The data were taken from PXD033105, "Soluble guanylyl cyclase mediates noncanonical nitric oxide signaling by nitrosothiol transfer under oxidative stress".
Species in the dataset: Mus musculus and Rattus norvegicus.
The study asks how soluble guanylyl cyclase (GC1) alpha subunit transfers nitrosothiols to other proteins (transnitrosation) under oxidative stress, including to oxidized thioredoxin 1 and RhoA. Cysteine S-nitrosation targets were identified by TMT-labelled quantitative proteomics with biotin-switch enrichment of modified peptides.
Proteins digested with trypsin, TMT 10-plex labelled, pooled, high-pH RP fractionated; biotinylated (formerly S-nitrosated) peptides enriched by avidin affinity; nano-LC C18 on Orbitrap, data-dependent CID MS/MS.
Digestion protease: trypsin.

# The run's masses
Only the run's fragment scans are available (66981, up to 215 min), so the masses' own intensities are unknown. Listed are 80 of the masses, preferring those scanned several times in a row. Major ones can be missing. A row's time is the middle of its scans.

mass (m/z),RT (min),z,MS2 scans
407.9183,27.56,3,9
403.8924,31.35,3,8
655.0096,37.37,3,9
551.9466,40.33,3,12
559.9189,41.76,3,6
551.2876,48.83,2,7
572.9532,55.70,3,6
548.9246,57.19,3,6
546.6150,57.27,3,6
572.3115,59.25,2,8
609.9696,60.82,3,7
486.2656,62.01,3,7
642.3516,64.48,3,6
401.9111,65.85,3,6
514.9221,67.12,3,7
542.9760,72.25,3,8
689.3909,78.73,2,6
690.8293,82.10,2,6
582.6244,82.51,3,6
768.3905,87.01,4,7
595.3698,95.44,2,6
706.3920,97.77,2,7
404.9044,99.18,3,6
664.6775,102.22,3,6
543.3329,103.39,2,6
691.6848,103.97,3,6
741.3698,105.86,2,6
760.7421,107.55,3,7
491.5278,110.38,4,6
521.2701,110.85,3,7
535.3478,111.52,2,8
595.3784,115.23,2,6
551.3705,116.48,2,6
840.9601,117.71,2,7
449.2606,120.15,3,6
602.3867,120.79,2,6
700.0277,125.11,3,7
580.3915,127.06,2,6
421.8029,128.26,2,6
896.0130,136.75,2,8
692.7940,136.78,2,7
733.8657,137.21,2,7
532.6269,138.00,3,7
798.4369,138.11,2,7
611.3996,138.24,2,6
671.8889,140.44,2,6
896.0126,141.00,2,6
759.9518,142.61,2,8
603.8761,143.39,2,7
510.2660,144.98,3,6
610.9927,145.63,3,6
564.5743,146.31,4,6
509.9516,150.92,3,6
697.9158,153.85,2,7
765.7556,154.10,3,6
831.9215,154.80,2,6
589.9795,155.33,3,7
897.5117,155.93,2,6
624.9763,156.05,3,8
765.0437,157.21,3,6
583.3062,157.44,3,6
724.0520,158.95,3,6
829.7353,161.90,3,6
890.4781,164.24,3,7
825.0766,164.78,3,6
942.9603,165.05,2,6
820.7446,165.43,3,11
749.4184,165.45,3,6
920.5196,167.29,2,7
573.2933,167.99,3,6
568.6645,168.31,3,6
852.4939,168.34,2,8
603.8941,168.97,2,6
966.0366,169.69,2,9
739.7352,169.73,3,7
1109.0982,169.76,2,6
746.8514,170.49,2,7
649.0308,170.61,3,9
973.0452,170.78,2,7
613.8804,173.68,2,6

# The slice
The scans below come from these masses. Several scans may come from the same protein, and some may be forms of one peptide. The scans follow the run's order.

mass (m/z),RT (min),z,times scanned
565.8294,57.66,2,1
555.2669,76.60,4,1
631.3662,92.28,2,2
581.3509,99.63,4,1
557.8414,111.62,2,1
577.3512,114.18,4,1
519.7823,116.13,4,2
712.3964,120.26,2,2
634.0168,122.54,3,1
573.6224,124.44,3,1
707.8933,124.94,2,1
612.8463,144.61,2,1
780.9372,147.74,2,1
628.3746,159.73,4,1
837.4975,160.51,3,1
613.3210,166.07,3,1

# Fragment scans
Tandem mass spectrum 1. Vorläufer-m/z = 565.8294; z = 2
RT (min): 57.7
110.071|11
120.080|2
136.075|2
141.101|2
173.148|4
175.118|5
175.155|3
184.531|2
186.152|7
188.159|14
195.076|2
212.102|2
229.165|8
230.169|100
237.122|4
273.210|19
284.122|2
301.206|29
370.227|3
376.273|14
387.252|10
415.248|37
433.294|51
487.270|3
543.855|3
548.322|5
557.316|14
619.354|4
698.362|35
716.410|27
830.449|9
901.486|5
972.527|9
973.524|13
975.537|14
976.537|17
Candidates: {"[+229.1629]-ANPADGK[+229.1629]": 0.99}
Source protein: Ester hydrolase C11orf54 homolog (Q5U2Q3, Rattus norvegicus)
Marked peaks: 376.273 y1 | 433.294 y2 | 548.322 y3 | 619.354 y4 | 716.410 y5 | 830.449 y6 | 301.206 b1 | 415.248 b2 | 698.362 b5 | 273.210 a1 | 387.252 a2 | 557.316 prec-NH3 2+ | 212.102 NP internal | 284.122 PAD internal | 230.169 intact tag

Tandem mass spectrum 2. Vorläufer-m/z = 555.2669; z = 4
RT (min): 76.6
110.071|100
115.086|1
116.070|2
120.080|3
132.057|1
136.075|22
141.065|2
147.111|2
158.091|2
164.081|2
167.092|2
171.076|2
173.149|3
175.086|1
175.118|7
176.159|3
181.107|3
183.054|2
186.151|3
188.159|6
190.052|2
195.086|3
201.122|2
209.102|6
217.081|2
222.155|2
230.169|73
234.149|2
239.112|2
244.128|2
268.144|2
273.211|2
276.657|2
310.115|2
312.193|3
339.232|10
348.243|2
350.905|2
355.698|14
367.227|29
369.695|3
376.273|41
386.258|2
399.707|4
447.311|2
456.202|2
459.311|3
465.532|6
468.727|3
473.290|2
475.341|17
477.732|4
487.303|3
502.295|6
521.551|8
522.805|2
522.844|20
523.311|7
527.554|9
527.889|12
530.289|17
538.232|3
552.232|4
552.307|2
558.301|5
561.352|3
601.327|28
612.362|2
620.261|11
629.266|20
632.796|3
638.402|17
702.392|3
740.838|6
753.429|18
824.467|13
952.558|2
Candidates: {"[+229.1629]-HYAHTDC[+45.9877]PGHADYVK[+229.1629]": 0.99}
Source protein: Elongation factor Tu, mitochondrial (Tufm, P85834, Rattus norvegicus)
Marked peaks: 376.273 y1 | 475.341 y2 | 638.402 y3 | 753.429 y4 | 824.467 y5 | 558.301 y8 2+ | 632.796 y9 2+ | 740.838 y11 2+ | 367.227 b1 | 530.289 b2 | 601.327 b3 | 369.695 b4 2+ | 477.732 b6 2+ | 552.232 b7 2+ | 629.266 b9 2+ | 465.532 b10 3+ | 527.554 b12 3+ | 468.727 b6-H2O 2+ | 620.261 b9-H2O 2+ | 339.232 a1 | 502.295 a2 | 167.092 GH-CO internal | 181.107 AH-CO internal | 195.086 GH internal | 209.102 AH internal | 217.081 TD internal | 239.112 HT internal | 110.071 Imm-H | 136.075 Imm-Y | 230.169 intact tag | 527.889 b12 3+ M+1

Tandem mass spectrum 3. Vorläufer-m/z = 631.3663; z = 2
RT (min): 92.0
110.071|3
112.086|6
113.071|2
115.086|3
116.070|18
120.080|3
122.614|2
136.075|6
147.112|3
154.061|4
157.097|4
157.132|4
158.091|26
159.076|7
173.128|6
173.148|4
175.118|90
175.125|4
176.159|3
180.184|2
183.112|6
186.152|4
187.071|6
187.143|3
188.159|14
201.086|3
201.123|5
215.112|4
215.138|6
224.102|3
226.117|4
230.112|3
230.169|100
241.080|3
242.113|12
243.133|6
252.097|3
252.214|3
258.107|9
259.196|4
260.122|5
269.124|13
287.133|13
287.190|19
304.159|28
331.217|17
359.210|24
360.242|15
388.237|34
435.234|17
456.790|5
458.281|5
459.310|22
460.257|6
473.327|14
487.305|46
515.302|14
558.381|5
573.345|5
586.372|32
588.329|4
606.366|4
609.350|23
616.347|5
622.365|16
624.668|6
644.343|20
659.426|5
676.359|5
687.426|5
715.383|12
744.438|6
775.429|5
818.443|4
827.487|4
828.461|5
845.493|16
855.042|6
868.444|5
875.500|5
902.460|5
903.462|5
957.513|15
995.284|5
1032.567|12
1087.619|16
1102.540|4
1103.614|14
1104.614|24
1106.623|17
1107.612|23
Candidates: {"[+229.1629]-GTVVTGTLER": 0.99}
Source protein: Elongation factor Tu, mitochondrial (Tufm, P85834, Rattus norvegicus)
Marked peaks: 175.118 y1 | 304.159 y2 | 676.359 y6 | 775.429 y7 | 287.190 b1 | 388.237 b2 | 487.305 b3 | 586.372 b4 | 687.426 b5 | 744.438 b6 | 845.493 b7 | 1087.619 b9 | 158.091 y1-NH3 | 287.133 y2-NH3 | 827.487 b7-H2O | 259.196 a1 | 360.242 a2 | 459.310 a3 | 558.381 a4 | 659.426 a5 | 622.365 prec-H2O 2+ | 242.113 TGT-H2O internal | 260.122 TGT internal | 112.086 Imm-R-NH3 | 230.169 intact tag
Likely co-fragmented peptide: [+229.1629]-EVGEALEER (2+, m/z 630.83): 458.281 b2 | 515.302 b3 | 644.343 b4 | 715.383 b5 | 828.461 b6

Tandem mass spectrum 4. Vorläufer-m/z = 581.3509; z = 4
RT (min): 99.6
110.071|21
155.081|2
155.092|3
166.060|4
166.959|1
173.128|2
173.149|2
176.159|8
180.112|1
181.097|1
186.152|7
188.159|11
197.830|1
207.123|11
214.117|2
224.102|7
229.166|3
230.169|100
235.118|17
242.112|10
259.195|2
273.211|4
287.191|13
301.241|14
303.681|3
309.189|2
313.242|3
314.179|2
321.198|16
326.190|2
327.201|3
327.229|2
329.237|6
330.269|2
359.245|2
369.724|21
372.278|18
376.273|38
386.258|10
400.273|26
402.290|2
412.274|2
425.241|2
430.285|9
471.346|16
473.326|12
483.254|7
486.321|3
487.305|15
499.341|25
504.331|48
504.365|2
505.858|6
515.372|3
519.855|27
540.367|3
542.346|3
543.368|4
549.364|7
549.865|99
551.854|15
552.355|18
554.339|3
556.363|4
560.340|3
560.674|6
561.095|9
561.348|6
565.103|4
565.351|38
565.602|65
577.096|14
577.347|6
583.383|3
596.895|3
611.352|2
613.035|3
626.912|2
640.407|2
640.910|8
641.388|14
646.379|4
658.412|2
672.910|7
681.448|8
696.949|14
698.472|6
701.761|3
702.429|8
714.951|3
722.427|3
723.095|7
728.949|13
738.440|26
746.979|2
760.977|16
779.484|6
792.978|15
Candidates: {"[+229.1629]-GLVM[+15.9949]VK[+229.1629]PGSIQPHQK[+229.1629]": 0.99}
Source protein: Elongation factor Tu, mitochondrial (Tufm, P85834, Rattus norvegicus)
Marked peaks: 376.273 y1 | 504.331 y2 | 641.388 y3 | 321.198 y3 2+ | 738.440 y4 | 369.724 y4 2+ | 327.201 y6 3+ | 287.191 b1 | 400.273 b2 | 499.341 b3 | 646.379 b4 | 551.854 b6 2+ | 728.949 b10 2+ | 792.978 b11 2+ | 359.245 y1-NH3 | 486.321 y2-H2O | 487.305 y2-NH3 | 425.241 y5-NH3 2+ | 681.448 b5-CH4SO | 259.195 a1 | 372.278 a2 | 471.346 a3 | 565.351 prec-CH4SO 4+ | 577.096 prec-NH3 4+ | 224.102 PGS-H2O internal | 242.112 PGS internal | 483.254 PGSIQ internal | 110.071 Imm-H | 230.169 intact tag | 552.355 b6 2+ M+1 | 565.602 prec-CH4SO 4+ M+1 | 577.347 prec-NH3 4+ M+1

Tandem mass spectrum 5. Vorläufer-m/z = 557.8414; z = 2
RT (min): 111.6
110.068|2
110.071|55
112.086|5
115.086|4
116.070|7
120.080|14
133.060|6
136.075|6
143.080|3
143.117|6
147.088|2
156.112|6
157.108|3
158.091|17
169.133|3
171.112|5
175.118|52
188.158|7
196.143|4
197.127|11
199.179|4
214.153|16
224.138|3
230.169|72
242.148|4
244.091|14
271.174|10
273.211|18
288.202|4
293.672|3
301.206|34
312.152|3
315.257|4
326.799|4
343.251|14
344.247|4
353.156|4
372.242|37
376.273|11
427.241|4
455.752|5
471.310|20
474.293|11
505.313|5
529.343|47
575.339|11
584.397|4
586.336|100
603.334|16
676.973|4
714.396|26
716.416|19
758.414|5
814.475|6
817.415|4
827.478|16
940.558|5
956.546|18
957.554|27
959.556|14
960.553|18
Candidates: {"[+229.1629]-AAVDQIIR": 0.99}
Source protein: NADPH-dependent 3-demethoxyubiquinone 3-hydroxylase, mitochondrial (Coq7, Q63619, Rattus norvegicus)
Marked peaks: 175.118 y1 | 288.202 y2 | 529.343 y4 | 814.475 y7 | 301.206 b1 | 372.242 b2 | 471.310 b3 | 586.336 b4 | 714.396 b5 | 827.478 b6 | 940.558 b7 | 157.108 y1-H2O | 158.091 y1-NH3 | 271.174 y2-NH3 | 273.211 a1 | 344.247 a2 | 143.117 AV-CO internal | 171.112 AV internal | 214.153 QI-CO internal | 242.148 QI internal | 244.091 DQ internal | 112.086 Imm-R-NH3 | 230.169 intact tag

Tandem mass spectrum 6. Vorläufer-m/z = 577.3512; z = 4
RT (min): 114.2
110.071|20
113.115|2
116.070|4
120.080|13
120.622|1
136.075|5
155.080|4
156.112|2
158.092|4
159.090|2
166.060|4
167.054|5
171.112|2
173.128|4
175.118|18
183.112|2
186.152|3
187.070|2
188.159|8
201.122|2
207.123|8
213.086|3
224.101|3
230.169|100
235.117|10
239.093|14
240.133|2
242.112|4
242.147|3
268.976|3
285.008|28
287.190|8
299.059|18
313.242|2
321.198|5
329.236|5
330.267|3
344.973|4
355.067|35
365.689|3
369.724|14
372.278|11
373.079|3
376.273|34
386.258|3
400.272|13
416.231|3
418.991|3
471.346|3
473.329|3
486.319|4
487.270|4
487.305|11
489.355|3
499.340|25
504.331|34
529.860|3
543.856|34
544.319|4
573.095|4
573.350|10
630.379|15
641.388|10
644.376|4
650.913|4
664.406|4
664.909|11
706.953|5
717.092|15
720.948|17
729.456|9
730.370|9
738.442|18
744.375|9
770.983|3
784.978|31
Compared with scan 4, the neutral mass is about 16.00 Da lighter. The peaks in common include scan 4's b2, b3, y1, y2, y3, y3 2+, y4 and y4 2+. Moved by the same mass, divided by the ion's charge: that scan's b4 to 630.379, b6 2+ to 543.856, b10 2+ to 720.948, b11 2+ to 784.978.
Candidates: {"[+229.1629]-GLVMVK[+229.1629]PGSIQPHQK[+229.1629]": 0.99}
Source protein: Elongation factor Tu, mitochondrial (Tufm, P85834, Rattus norvegicus)
Marked peaks: 376.273 y1 | 504.331 y2 | 641.388 y3 | 321.198 y3 2+ | 738.442 y4 | 369.724 y4 2+ | 287.190 b1 | 400.272 b2 | 499.340 b3 | 630.379 b4 | 543.856 b6 2+ | 664.406 b9 2+ | 720.948 b10 2+ | 784.978 b11 2+ | 644.376 b14 3+ | 486.319 y2-H2O | 487.305 y2-NH3 | 372.278 a2 | 471.346 a3 | 573.095 prec-NH3 4+ | 155.080 PG internal | 173.128 SI-CO internal | 183.112 SI-H2O internal | 201.122 SI internal | 207.123 PH-CO internal | 224.101 PGS-H2O internal | 235.117 PH internal | 242.112 PGS internal | 242.147 IQ internal | 110.071 Imm-H | 230.169 intact tag | 573.350 prec-NH3 4+ M+1

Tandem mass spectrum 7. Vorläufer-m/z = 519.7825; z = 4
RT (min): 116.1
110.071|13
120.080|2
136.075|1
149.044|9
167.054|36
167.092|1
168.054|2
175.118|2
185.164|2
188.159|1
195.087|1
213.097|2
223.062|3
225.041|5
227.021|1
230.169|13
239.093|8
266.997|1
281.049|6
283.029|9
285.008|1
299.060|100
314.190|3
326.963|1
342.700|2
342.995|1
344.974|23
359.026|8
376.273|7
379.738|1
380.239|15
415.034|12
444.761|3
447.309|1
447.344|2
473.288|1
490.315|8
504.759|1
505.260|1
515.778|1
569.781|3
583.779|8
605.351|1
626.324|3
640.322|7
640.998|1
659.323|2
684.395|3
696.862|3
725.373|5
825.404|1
Candidates: {"[+229.1629]-K[+229.1629]GDEC[+45.9877]ELLGHNK[+229.1629]": 0.99}
Source protein: Elongation factor Tu, mitochondrial (Tufm, P85834, Rattus norvegicus)
Marked peaks: 376.273 y1 | 490.315 y2 | 314.190 y3 2+ | 684.395 y4 | 342.700 y4 2+ | 659.323 y9 2+ | 380.239 b3 2+ | 444.761 b4 2+ | 583.779 b6 2+ | 640.322 b7 2+ | 696.862 b8 2+ | 725.373 b9 2+ | 473.288 y2-NH3 | 110.071 Imm-H | 230.169 intact tag

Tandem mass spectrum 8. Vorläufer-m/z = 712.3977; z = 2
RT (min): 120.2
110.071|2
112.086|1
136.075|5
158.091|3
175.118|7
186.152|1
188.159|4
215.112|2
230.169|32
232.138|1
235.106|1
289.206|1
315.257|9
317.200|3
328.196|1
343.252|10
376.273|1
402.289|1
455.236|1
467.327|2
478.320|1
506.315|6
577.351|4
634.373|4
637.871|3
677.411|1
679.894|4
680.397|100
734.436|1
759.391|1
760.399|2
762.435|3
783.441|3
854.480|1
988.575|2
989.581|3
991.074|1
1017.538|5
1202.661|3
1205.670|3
Candidates: {"[+229.1629]-IYAGQM[+15.9949]AVLGR": 0.99}
Source protein: NADPH-dependent 3-demethoxyubiquinone 3-hydroxylase, mitochondrial (Coq7, Q63619, Rattus norvegicus)
Marked peaks: 175.118 y1 | 232.138 y2 | 343.252 b1 | 506.315 b2 | 577.351 b3 | 634.373 b4 | 762.435 b5 | 158.091 y1-NH3 | 215.112 y2-NH3 | 328.196 y3-NH3 | 783.441 y8-CH4SO | 854.480 y9-CH4SO | 1017.538 y10-CH4SO | 315.257 a1 | 478.320 a2 | 734.436 a5 | 680.397 prec-CH4SO 2+ | 112.086 Imm-R-NH3 | 136.075 Imm-Y | 230.169 intact tag

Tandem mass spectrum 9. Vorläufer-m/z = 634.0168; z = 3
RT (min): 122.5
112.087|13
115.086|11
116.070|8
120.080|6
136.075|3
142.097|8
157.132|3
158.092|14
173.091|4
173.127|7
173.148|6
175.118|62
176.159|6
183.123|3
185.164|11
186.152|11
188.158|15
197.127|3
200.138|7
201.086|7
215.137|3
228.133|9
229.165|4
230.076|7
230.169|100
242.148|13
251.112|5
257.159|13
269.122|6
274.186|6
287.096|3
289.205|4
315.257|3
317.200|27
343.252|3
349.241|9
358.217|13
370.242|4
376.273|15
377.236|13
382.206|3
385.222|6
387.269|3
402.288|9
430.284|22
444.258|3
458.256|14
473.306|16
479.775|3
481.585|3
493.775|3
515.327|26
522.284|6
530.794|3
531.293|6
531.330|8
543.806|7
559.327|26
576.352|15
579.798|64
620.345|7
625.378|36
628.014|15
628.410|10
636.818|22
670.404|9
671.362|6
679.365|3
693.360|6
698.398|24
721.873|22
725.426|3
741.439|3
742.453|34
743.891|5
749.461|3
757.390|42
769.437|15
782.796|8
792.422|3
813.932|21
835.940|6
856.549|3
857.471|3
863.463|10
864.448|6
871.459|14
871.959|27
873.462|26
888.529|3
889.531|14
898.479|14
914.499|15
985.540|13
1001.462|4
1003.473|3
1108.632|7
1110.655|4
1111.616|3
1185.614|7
Candidates: {"[+229.1629]-SLERAEAGDNLGALVR": 0.99}
Source protein: Elongation factor Tu, mitochondrial (Tufm, P85834, Rattus norvegicus)
Marked peaks: 175.118 y1 | 274.186 y2 | 387.269 y3 | 515.327 y5 | 628.410 y6 | 742.453 y7 | 857.471 y8 | 914.499 y9 | 985.540 y10 | 1185.614 y12 | 671.362 y13 2+ | 792.422 y15 2+ | 317.200 b1 | 430.284 b2 | 559.327 b3 | 358.217 b4 2+ | 458.256 b6 2+ | 493.775 b7 2+ | 522.284 b8 2+ | 579.798 b9 2+ | 636.818 b10 2+ | 693.360 b11 2+ | 721.873 b12 2+ | 757.390 b13 2+ | 813.932 b14 2+ | 863.463 b15 2+ | 158.092 y1-NH3 | 257.159 y2-NH3 | 370.242 y3-NH3 | 725.426 y7-NH3 | 698.398 b4-NH3 | 769.437 b5-NH3 | 385.222 b5-NH3 2+ | 898.479 b6-NH3 | 289.205 a1 | 402.288 a2 | 531.330 a3 | 628.014 prec-H2O 3+ | 173.091 AE-CO internal | 200.138 NL-CO internal | 201.086 AE internal | 228.133 NL internal | 230.076 DN internal | 242.148 LGA internal | 287.096 GDN internal | 112.087 Imm-R-NH3 | 230.169 intact tag

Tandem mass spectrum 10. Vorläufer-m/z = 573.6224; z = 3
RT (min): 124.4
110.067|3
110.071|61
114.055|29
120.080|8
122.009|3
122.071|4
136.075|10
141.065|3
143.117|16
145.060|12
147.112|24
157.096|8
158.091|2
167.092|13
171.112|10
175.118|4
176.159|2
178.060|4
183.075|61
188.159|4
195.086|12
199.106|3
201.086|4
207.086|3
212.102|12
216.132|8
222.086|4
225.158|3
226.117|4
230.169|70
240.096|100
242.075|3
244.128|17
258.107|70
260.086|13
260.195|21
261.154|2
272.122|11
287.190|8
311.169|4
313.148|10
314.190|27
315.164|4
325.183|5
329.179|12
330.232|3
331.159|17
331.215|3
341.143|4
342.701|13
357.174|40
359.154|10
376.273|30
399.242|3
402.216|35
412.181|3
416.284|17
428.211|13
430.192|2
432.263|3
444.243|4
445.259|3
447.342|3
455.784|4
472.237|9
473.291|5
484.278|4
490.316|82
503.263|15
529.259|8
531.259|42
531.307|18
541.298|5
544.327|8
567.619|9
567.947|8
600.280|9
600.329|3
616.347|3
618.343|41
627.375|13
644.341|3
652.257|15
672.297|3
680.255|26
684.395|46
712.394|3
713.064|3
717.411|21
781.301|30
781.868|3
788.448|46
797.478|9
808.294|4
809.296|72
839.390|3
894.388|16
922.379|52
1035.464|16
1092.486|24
Relative to scan 7, the neutral mass is about 357.26 Da lighter. Shared peaks include that scan's y1, y2, y3 2+, y4 and y4 2+.
Candidates: {"[+229.1629]-GDEC[+45.9877]ELLGHNK[+229.1629]": 0.99}
Source protein: Elongation factor Tu, mitochondrial (Tufm, P85834, Rattus norvegicus)
Marked peaks: 376.273 y1 | 490.316 y2 | 627.375 y3 | 314.190 y3 2+ | 684.395 y4 | 342.701 y4 2+ | 797.478 y5 | 399.242 y5 2+ | 455.784 y6 2+ | 287.190 b1 | 402.216 b2 | 531.259 b3 | 680.255 b4 | 809.296 b5 | 922.379 b6 | 1035.464 b7 | 1092.486 b8 | 672.297 b10 2+ | 473.291 y2-NH3 | 503.263 a3 | 652.257 a4 | 781.301 a5 | 894.388 a6 | 567.619 prec-H2O 3+ | 567.947 prec-NH3 3+ | 110.071 Imm-H | 230.169 intact tag

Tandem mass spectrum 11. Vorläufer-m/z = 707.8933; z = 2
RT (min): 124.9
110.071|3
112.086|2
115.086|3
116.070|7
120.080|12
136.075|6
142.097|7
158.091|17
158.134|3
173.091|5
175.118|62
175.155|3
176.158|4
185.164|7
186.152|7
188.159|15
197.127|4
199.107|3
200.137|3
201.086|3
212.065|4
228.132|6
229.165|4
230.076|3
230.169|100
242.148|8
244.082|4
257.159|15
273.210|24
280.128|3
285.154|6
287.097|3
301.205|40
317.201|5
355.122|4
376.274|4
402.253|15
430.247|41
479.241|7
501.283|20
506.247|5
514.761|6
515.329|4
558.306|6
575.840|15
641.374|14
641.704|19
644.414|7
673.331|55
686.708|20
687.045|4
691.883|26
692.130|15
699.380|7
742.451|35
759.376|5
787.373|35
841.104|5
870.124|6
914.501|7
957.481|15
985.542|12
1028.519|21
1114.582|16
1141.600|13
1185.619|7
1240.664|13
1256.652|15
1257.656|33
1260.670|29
Compared with scan 9, this peptide measures about 485.26 Da lighter. The peaks in common include that scan's y1, y5, y7, y9 and y10.
Candidates: {"[+229.1629]-AEAGDNLGALVR": 0.99}
Source protein: Elongation factor Tu, mitochondrial (Tufm, P85834, Rattus norvegicus)
Marked peaks: 175.118 y1 | 515.329 y5 | 742.451 y7 | 914.501 y9 | 985.542 y10 | 1114.582 y11 | 301.205 b1 | 430.247 b2 | 501.283 b3 | 558.306 b4 | 673.331 b5 | 787.373 b6 | 957.481 b8 | 1028.519 b9 | 1141.600 b10 | 1240.664 b11 | 158.091 y1-NH3 | 257.159 y2-NH3 | 273.210 a1 | 402.253 a2 | 759.376 a6 | 699.380 prec-NH3 2+ | 173.091 EA-CO internal | 200.137 NL-CO internal | 201.086 EA internal | 228.132 NL internal | 230.076 DN internal | 242.148 LGA internal | 285.154 NLG internal | 287.097 GDN internal | 112.086 Imm-R-NH3 | 230.169 intact tag

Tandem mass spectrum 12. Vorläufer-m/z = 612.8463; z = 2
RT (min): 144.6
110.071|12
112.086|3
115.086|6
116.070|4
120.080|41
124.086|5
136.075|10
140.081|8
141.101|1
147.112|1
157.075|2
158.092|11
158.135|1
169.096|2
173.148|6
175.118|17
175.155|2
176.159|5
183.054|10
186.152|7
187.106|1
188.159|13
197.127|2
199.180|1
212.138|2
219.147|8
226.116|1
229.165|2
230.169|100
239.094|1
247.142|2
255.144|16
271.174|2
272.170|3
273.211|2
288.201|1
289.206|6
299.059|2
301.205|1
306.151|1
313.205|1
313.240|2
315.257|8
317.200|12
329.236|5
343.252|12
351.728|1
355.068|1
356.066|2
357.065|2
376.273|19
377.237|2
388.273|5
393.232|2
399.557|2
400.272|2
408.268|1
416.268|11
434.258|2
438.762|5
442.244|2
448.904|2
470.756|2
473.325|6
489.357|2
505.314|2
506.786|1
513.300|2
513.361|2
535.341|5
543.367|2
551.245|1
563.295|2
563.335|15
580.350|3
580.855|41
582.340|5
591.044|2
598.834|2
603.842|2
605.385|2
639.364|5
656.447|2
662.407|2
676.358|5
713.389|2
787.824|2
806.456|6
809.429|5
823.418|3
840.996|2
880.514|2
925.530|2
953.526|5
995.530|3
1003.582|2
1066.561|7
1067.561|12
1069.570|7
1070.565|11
Candidates: {"[+229.1629]-SVFVSGFPR": 0.99}
Source protein: Speckle targeted PIP5K1A-regulated poly(A) polymerase (Tut1, Q3MHT4, Rattus norvegicus)
Marked peaks: 175.118 y1 | 272.170 y2 | 563.295 y5 | 809.429 y7 | 317.200 b1 | 416.268 b2 | 563.335 b3 | 662.407 b4 | 806.456 b6 | 953.526 b7 | 158.092 y1-NH3 | 255.144 y2-NH3 | 289.206 a1 | 388.273 a2 | 535.341 a3 | 925.530 a7 | 603.842 prec-H2O 2+ | 112.086 Imm-R-NH3 | 120.080 Imm-F | 230.169 intact tag

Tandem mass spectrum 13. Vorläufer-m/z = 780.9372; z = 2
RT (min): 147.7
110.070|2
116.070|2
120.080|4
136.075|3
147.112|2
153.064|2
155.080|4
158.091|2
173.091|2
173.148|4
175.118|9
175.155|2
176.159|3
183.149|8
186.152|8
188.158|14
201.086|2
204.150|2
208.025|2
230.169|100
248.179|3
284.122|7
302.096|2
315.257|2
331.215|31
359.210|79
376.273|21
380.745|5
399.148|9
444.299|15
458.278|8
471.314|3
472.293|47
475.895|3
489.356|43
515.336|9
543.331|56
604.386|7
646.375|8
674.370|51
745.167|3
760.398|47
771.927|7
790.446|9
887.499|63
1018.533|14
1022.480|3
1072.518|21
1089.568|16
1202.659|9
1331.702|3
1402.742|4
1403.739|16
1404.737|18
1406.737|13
Candidates: {"[+229.1629]-ELAMPGEDLK[+229.1629]": 0.99}
Source protein: Elongation factor Tu, mitochondrial (Tufm, P85834, Rattus norvegicus)
Marked peaks: 376.273 y1 | 489.356 y2 | 604.386 y3 | 790.446 y5 | 887.499 y6 | 1018.533 y7 | 1089.568 y8 | 1202.659 y9 | 359.210 b1 | 472.293 b2 | 543.331 b3 | 674.370 b4 | 1072.518 b8 | 331.215 a1 | 444.299 a2 | 515.336 a3 | 646.375 a4 | 771.927 prec-H2O 2+ | 155.080 PG internal | 284.122 PGE internal | 302.096 GED internal | 399.148 PGED internal | 230.169 intact tag

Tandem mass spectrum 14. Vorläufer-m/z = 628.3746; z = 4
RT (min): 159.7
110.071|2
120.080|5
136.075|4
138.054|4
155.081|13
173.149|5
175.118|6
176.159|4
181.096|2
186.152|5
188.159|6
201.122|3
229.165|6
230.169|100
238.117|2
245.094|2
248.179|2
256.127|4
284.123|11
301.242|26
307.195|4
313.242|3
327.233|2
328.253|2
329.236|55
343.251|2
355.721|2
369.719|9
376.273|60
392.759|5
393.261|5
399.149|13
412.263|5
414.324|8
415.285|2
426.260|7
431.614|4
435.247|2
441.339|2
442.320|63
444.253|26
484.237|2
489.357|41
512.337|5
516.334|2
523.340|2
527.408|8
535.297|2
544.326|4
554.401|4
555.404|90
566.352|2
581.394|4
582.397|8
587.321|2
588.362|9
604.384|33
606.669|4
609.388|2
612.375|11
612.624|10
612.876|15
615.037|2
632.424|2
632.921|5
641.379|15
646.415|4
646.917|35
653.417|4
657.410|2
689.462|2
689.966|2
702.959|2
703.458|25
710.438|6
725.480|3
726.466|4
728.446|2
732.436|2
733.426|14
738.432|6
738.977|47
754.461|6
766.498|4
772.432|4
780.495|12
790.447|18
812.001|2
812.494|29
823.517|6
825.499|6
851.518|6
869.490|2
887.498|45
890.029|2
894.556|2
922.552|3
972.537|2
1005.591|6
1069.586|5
Compared with scan 13, the neutral mass is about 949.61 Da heavier. Recurring here: scan 13's y1, y2, y3, y5 and y6.
Candidates: {"[+229.1629]-VILPPGK[+229.1629]ELAM[+15.9949]PGEDLK[+229.1629]": 0.99}
Source protein: Elongation factor Tu, mitochondrial (Tufm, P85834, Rattus norvegicus)
Marked peaks: 376.273 y1 | 489.357 y2 | 604.384 y3 | 733.426 y4 | 790.447 y5 | 887.498 y6 | 444.253 y6 2+ | 329.236 b1 | 442.320 b2 | 555.404 b3 | 582.397 b7 2+ | 646.917 b8 2+ | 703.458 b9 2+ | 738.977 b10 2+ | 812.494 b11 2+ | 772.432 y5-H2O | 869.490 y6-H2O | 435.247 y6-H2O 2+ | 301.242 a1 | 414.324 a2 | 527.408 a3 | 612.375 prec-CH4SO 4+ | 155.081 PG internal | 245.094 M[+15.9949]P internal | 284.123 PGE internal | 399.149 PGED internal | 415.285 GK[+229.1629] internal | 512.337 PGK[+229.1629] internal | 544.326 GK[+229.1629]E internal | 609.388 PPGK[+229.1629] internal | 641.379 PGK[+229.1629]E internal | 657.410 GK[+229.1629]EL internal | 738.432 PPGK[+229.1629]E internal | 754.461 PGK[+229.1629]EL internal | 825.499 PGK[+229.1629]ELA internal | 851.518 PPGK[+229.1629]EL internal | 230.169 intact tag | 612.624 prec-CH4SO 4+ M+1 | 612.876 prec-CH4SO 4+ M+2

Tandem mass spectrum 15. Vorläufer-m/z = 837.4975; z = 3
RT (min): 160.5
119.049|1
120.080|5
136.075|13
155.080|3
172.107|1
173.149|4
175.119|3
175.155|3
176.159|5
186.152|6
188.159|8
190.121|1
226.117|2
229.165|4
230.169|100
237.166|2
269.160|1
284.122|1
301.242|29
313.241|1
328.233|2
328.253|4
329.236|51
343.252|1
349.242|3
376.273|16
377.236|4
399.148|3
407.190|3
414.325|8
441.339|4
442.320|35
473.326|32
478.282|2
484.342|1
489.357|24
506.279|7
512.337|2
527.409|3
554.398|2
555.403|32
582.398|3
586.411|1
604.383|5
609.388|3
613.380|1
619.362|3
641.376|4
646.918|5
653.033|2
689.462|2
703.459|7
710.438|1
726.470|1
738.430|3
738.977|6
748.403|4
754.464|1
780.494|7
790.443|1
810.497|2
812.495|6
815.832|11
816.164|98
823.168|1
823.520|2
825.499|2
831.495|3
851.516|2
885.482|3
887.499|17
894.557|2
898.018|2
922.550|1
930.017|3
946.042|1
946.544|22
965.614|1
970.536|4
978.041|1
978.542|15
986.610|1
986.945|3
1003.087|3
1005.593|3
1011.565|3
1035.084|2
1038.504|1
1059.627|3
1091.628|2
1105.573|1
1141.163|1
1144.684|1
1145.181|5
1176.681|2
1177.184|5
The same neutral mass as scan 14, at another charge. The peaks in common include scan 14's b9 2+, b10 2+, b11 2+, y1, y2, y3, y5 and y6.
Candidates: {"[+229.1629]-VILPPGK[+229.1629]ELAM[+15.9949]PGEDLK[+229.1629]": 0.99}
Source protein: Elongation factor Tu, mitochondrial (Tufm, P85834, Rattus norvegicus)
Marked peaks: 376.273 y1 | 489.357 y2 | 604.383 y3 | 790.443 y5 | 887.499 y6 | 1105.573 y8 | 930.017 y13 2+ | 978.542 y14 2+ | 1035.084 y15 2+ | 1091.628 y16 2+ | 329.236 b1 | 442.320 b2 | 555.403 b3 | 582.398 b7 2+ | 646.918 b8 2+ | 703.459 b9 2+ | 738.977 b10 2+ | 812.495 b11 2+ | 1011.565 b15 2+ | 970.536 y7-CH4SO | 898.018 y13-CH4SO 2+ | 946.544 y14-CH4SO 2+ | 1003.087 y15-CH4SO 2+ | 1059.627 y16-CH4SO 2+ | 301.242 a1 | 414.325 a2 | 527.409 a3 | 816.164 prec-CH4SO 3+ | 831.495 prec-H2O 3+ | 284.122 PGE internal | 399.148 PGED internal | 512.337 PGK[+229.1629] internal | 609.388 PPGK[+229.1629] internal | 641.376 PGK[+229.1629]E internal | 738.430 PPGK[+229.1629]E internal | 754.464 PGK[+229.1629]EL internal | 825.499 PGK[+229.1629]ELA internal | 851.516 PPGK[+229.1629]EL internal | 230.169 intact tag

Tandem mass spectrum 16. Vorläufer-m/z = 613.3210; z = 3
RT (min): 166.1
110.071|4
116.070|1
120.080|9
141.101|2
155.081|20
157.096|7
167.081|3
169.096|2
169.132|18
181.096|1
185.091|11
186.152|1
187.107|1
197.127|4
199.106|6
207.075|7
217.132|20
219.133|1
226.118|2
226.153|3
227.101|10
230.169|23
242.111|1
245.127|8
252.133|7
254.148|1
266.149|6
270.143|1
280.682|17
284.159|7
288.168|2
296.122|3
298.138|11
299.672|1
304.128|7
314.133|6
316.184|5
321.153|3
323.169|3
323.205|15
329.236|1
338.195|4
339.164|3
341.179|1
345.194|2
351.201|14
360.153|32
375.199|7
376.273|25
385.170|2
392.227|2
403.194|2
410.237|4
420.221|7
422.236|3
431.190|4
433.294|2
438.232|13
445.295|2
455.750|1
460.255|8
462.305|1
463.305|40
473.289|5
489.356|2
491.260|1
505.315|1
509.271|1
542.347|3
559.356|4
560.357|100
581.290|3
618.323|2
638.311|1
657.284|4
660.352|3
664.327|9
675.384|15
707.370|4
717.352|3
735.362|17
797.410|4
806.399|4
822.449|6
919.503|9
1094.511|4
Candidates: {"[+42.0106]-AAPGPVSPEAPFDPSK[+229.1629]": 0.95}
Source protein: HIG1 domain family member 2A (Higd2a, Q9CQJ1, Mus musculus)
Marked peaks: 376.273 y1 | 463.305 y2 | 560.357 y3 | 280.682 y3 2+ | 675.384 y4 | 338.195 y4 2+ | 822.449 y5 | 919.503 y6 | 460.255 y6 2+ | 185.091 b2 | 339.164 b4 | 445.295 y2-H2O | 542.347 y3-H2O | 167.081 b2-H2O | 321.153 b4-H2O | 157.096 a2 | 254.148 a3 | 141.101 AP-CO internal | 155.081 PG internal | 169.096 AP internal | 169.132 PV-CO internal | 187.107 VS internal | 197.127 PV internal | 199.106 PE-CO internal | 217.132 PF-CO internal | 226.118 APG internal | 227.101 PE internal | 245.127 PF internal | 252.133 PGP internal | 266.149 PVS-H2O internal | 284.159 PVS internal | 296.122 SPE-H2O internal | 298.138 PEA internal | 314.133 SPE internal | 323.169 APGP internal | 341.179 GPVS internal | 351.201 PGPV internal | 360.153 PFD internal | 385.170 SPEA internal | 431.190 APFD internal | 438.232 PGPVS internal | 581.290 PVSPEA internal | 657.284 PEAPFD internal | 120.080 Imm-F | 230.169 intact tag

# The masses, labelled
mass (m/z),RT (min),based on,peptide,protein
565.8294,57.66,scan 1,[+229.1629]-ANPADGK[+229.1629],Ester hydrolase C11orf54 homolog (Q5U2Q3)
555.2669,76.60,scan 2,[+229.1629]-HYAHTDC[+45.9877]PGHADYVK[+229.1629],Tufm
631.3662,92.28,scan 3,[+229.1629]-GTVVTGTLER,Tufm
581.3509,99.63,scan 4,[+229.1629]-GLVM[+15.9949]VK[+229.1629]PGSIQPHQK[+229.1629],Tufm
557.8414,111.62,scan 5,[+229.1629]-AAVDQIIR,Coq7
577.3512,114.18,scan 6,[+229.1629]-GLVMVK[+229.1629]PGSIQPHQK[+229.1629],Tufm
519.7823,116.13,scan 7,[+229.1629]-K[+229.1629]GDEC[+45.9877]ELLGHNK[+229.1629],Tufm
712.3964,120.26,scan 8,[+229.1629]-IYAGQM[+15.9949]AVLGR,Coq7
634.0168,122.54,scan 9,[+229.1629]-SLERAEAGDNLGALVR,Tufm
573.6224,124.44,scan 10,[+229.1629]-GDEC[+45.9877]ELLGHNK[+229.1629],Tufm
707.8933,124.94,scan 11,[+229.1629]-AEAGDNLGALVR,Tufm
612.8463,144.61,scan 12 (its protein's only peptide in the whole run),[+229.1629]-SVFVSGFPR,Tut1 (rests on one peptide)
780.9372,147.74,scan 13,[+229.1629]-ELAMPGEDLK[+229.1629],Tufm
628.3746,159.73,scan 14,[+229.1629]-VILPPGK[+229.1629]ELAM[+15.9949]PGEDLK[+229.1629],Tufm
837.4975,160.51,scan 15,[+229.1629]-VILPPGK[+229.1629]ELAM[+15.9949]PGEDLK[+229.1629],Tufm
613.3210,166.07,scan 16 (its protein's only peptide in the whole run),[+42.0106]-AAPGPVSPEAPFDPSK[+229.1629],Higd2a (rests on one peptide)

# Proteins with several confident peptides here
- Scans 2, 3, 4, 6, 7, 9, 10, 11, 13, 14 and 15: 9 peptides of Elongation factor Tu, mitochondrial (Tufm, P85834, Rattus norvegicus). These scans cover residues 121-135, 272-281, 286-297, 312-327, 337-351 and 389-405 of its 452 residues.
- Scans 5 and 8: 2 peptides of NADPH-dependent 3-demethoxyubiquinone 3-hydroxylase, mitochondrial (Coq7, Q63619, Rattus norvegicus). These scans cover residues 47-54 and 66-76 of its 217 residues.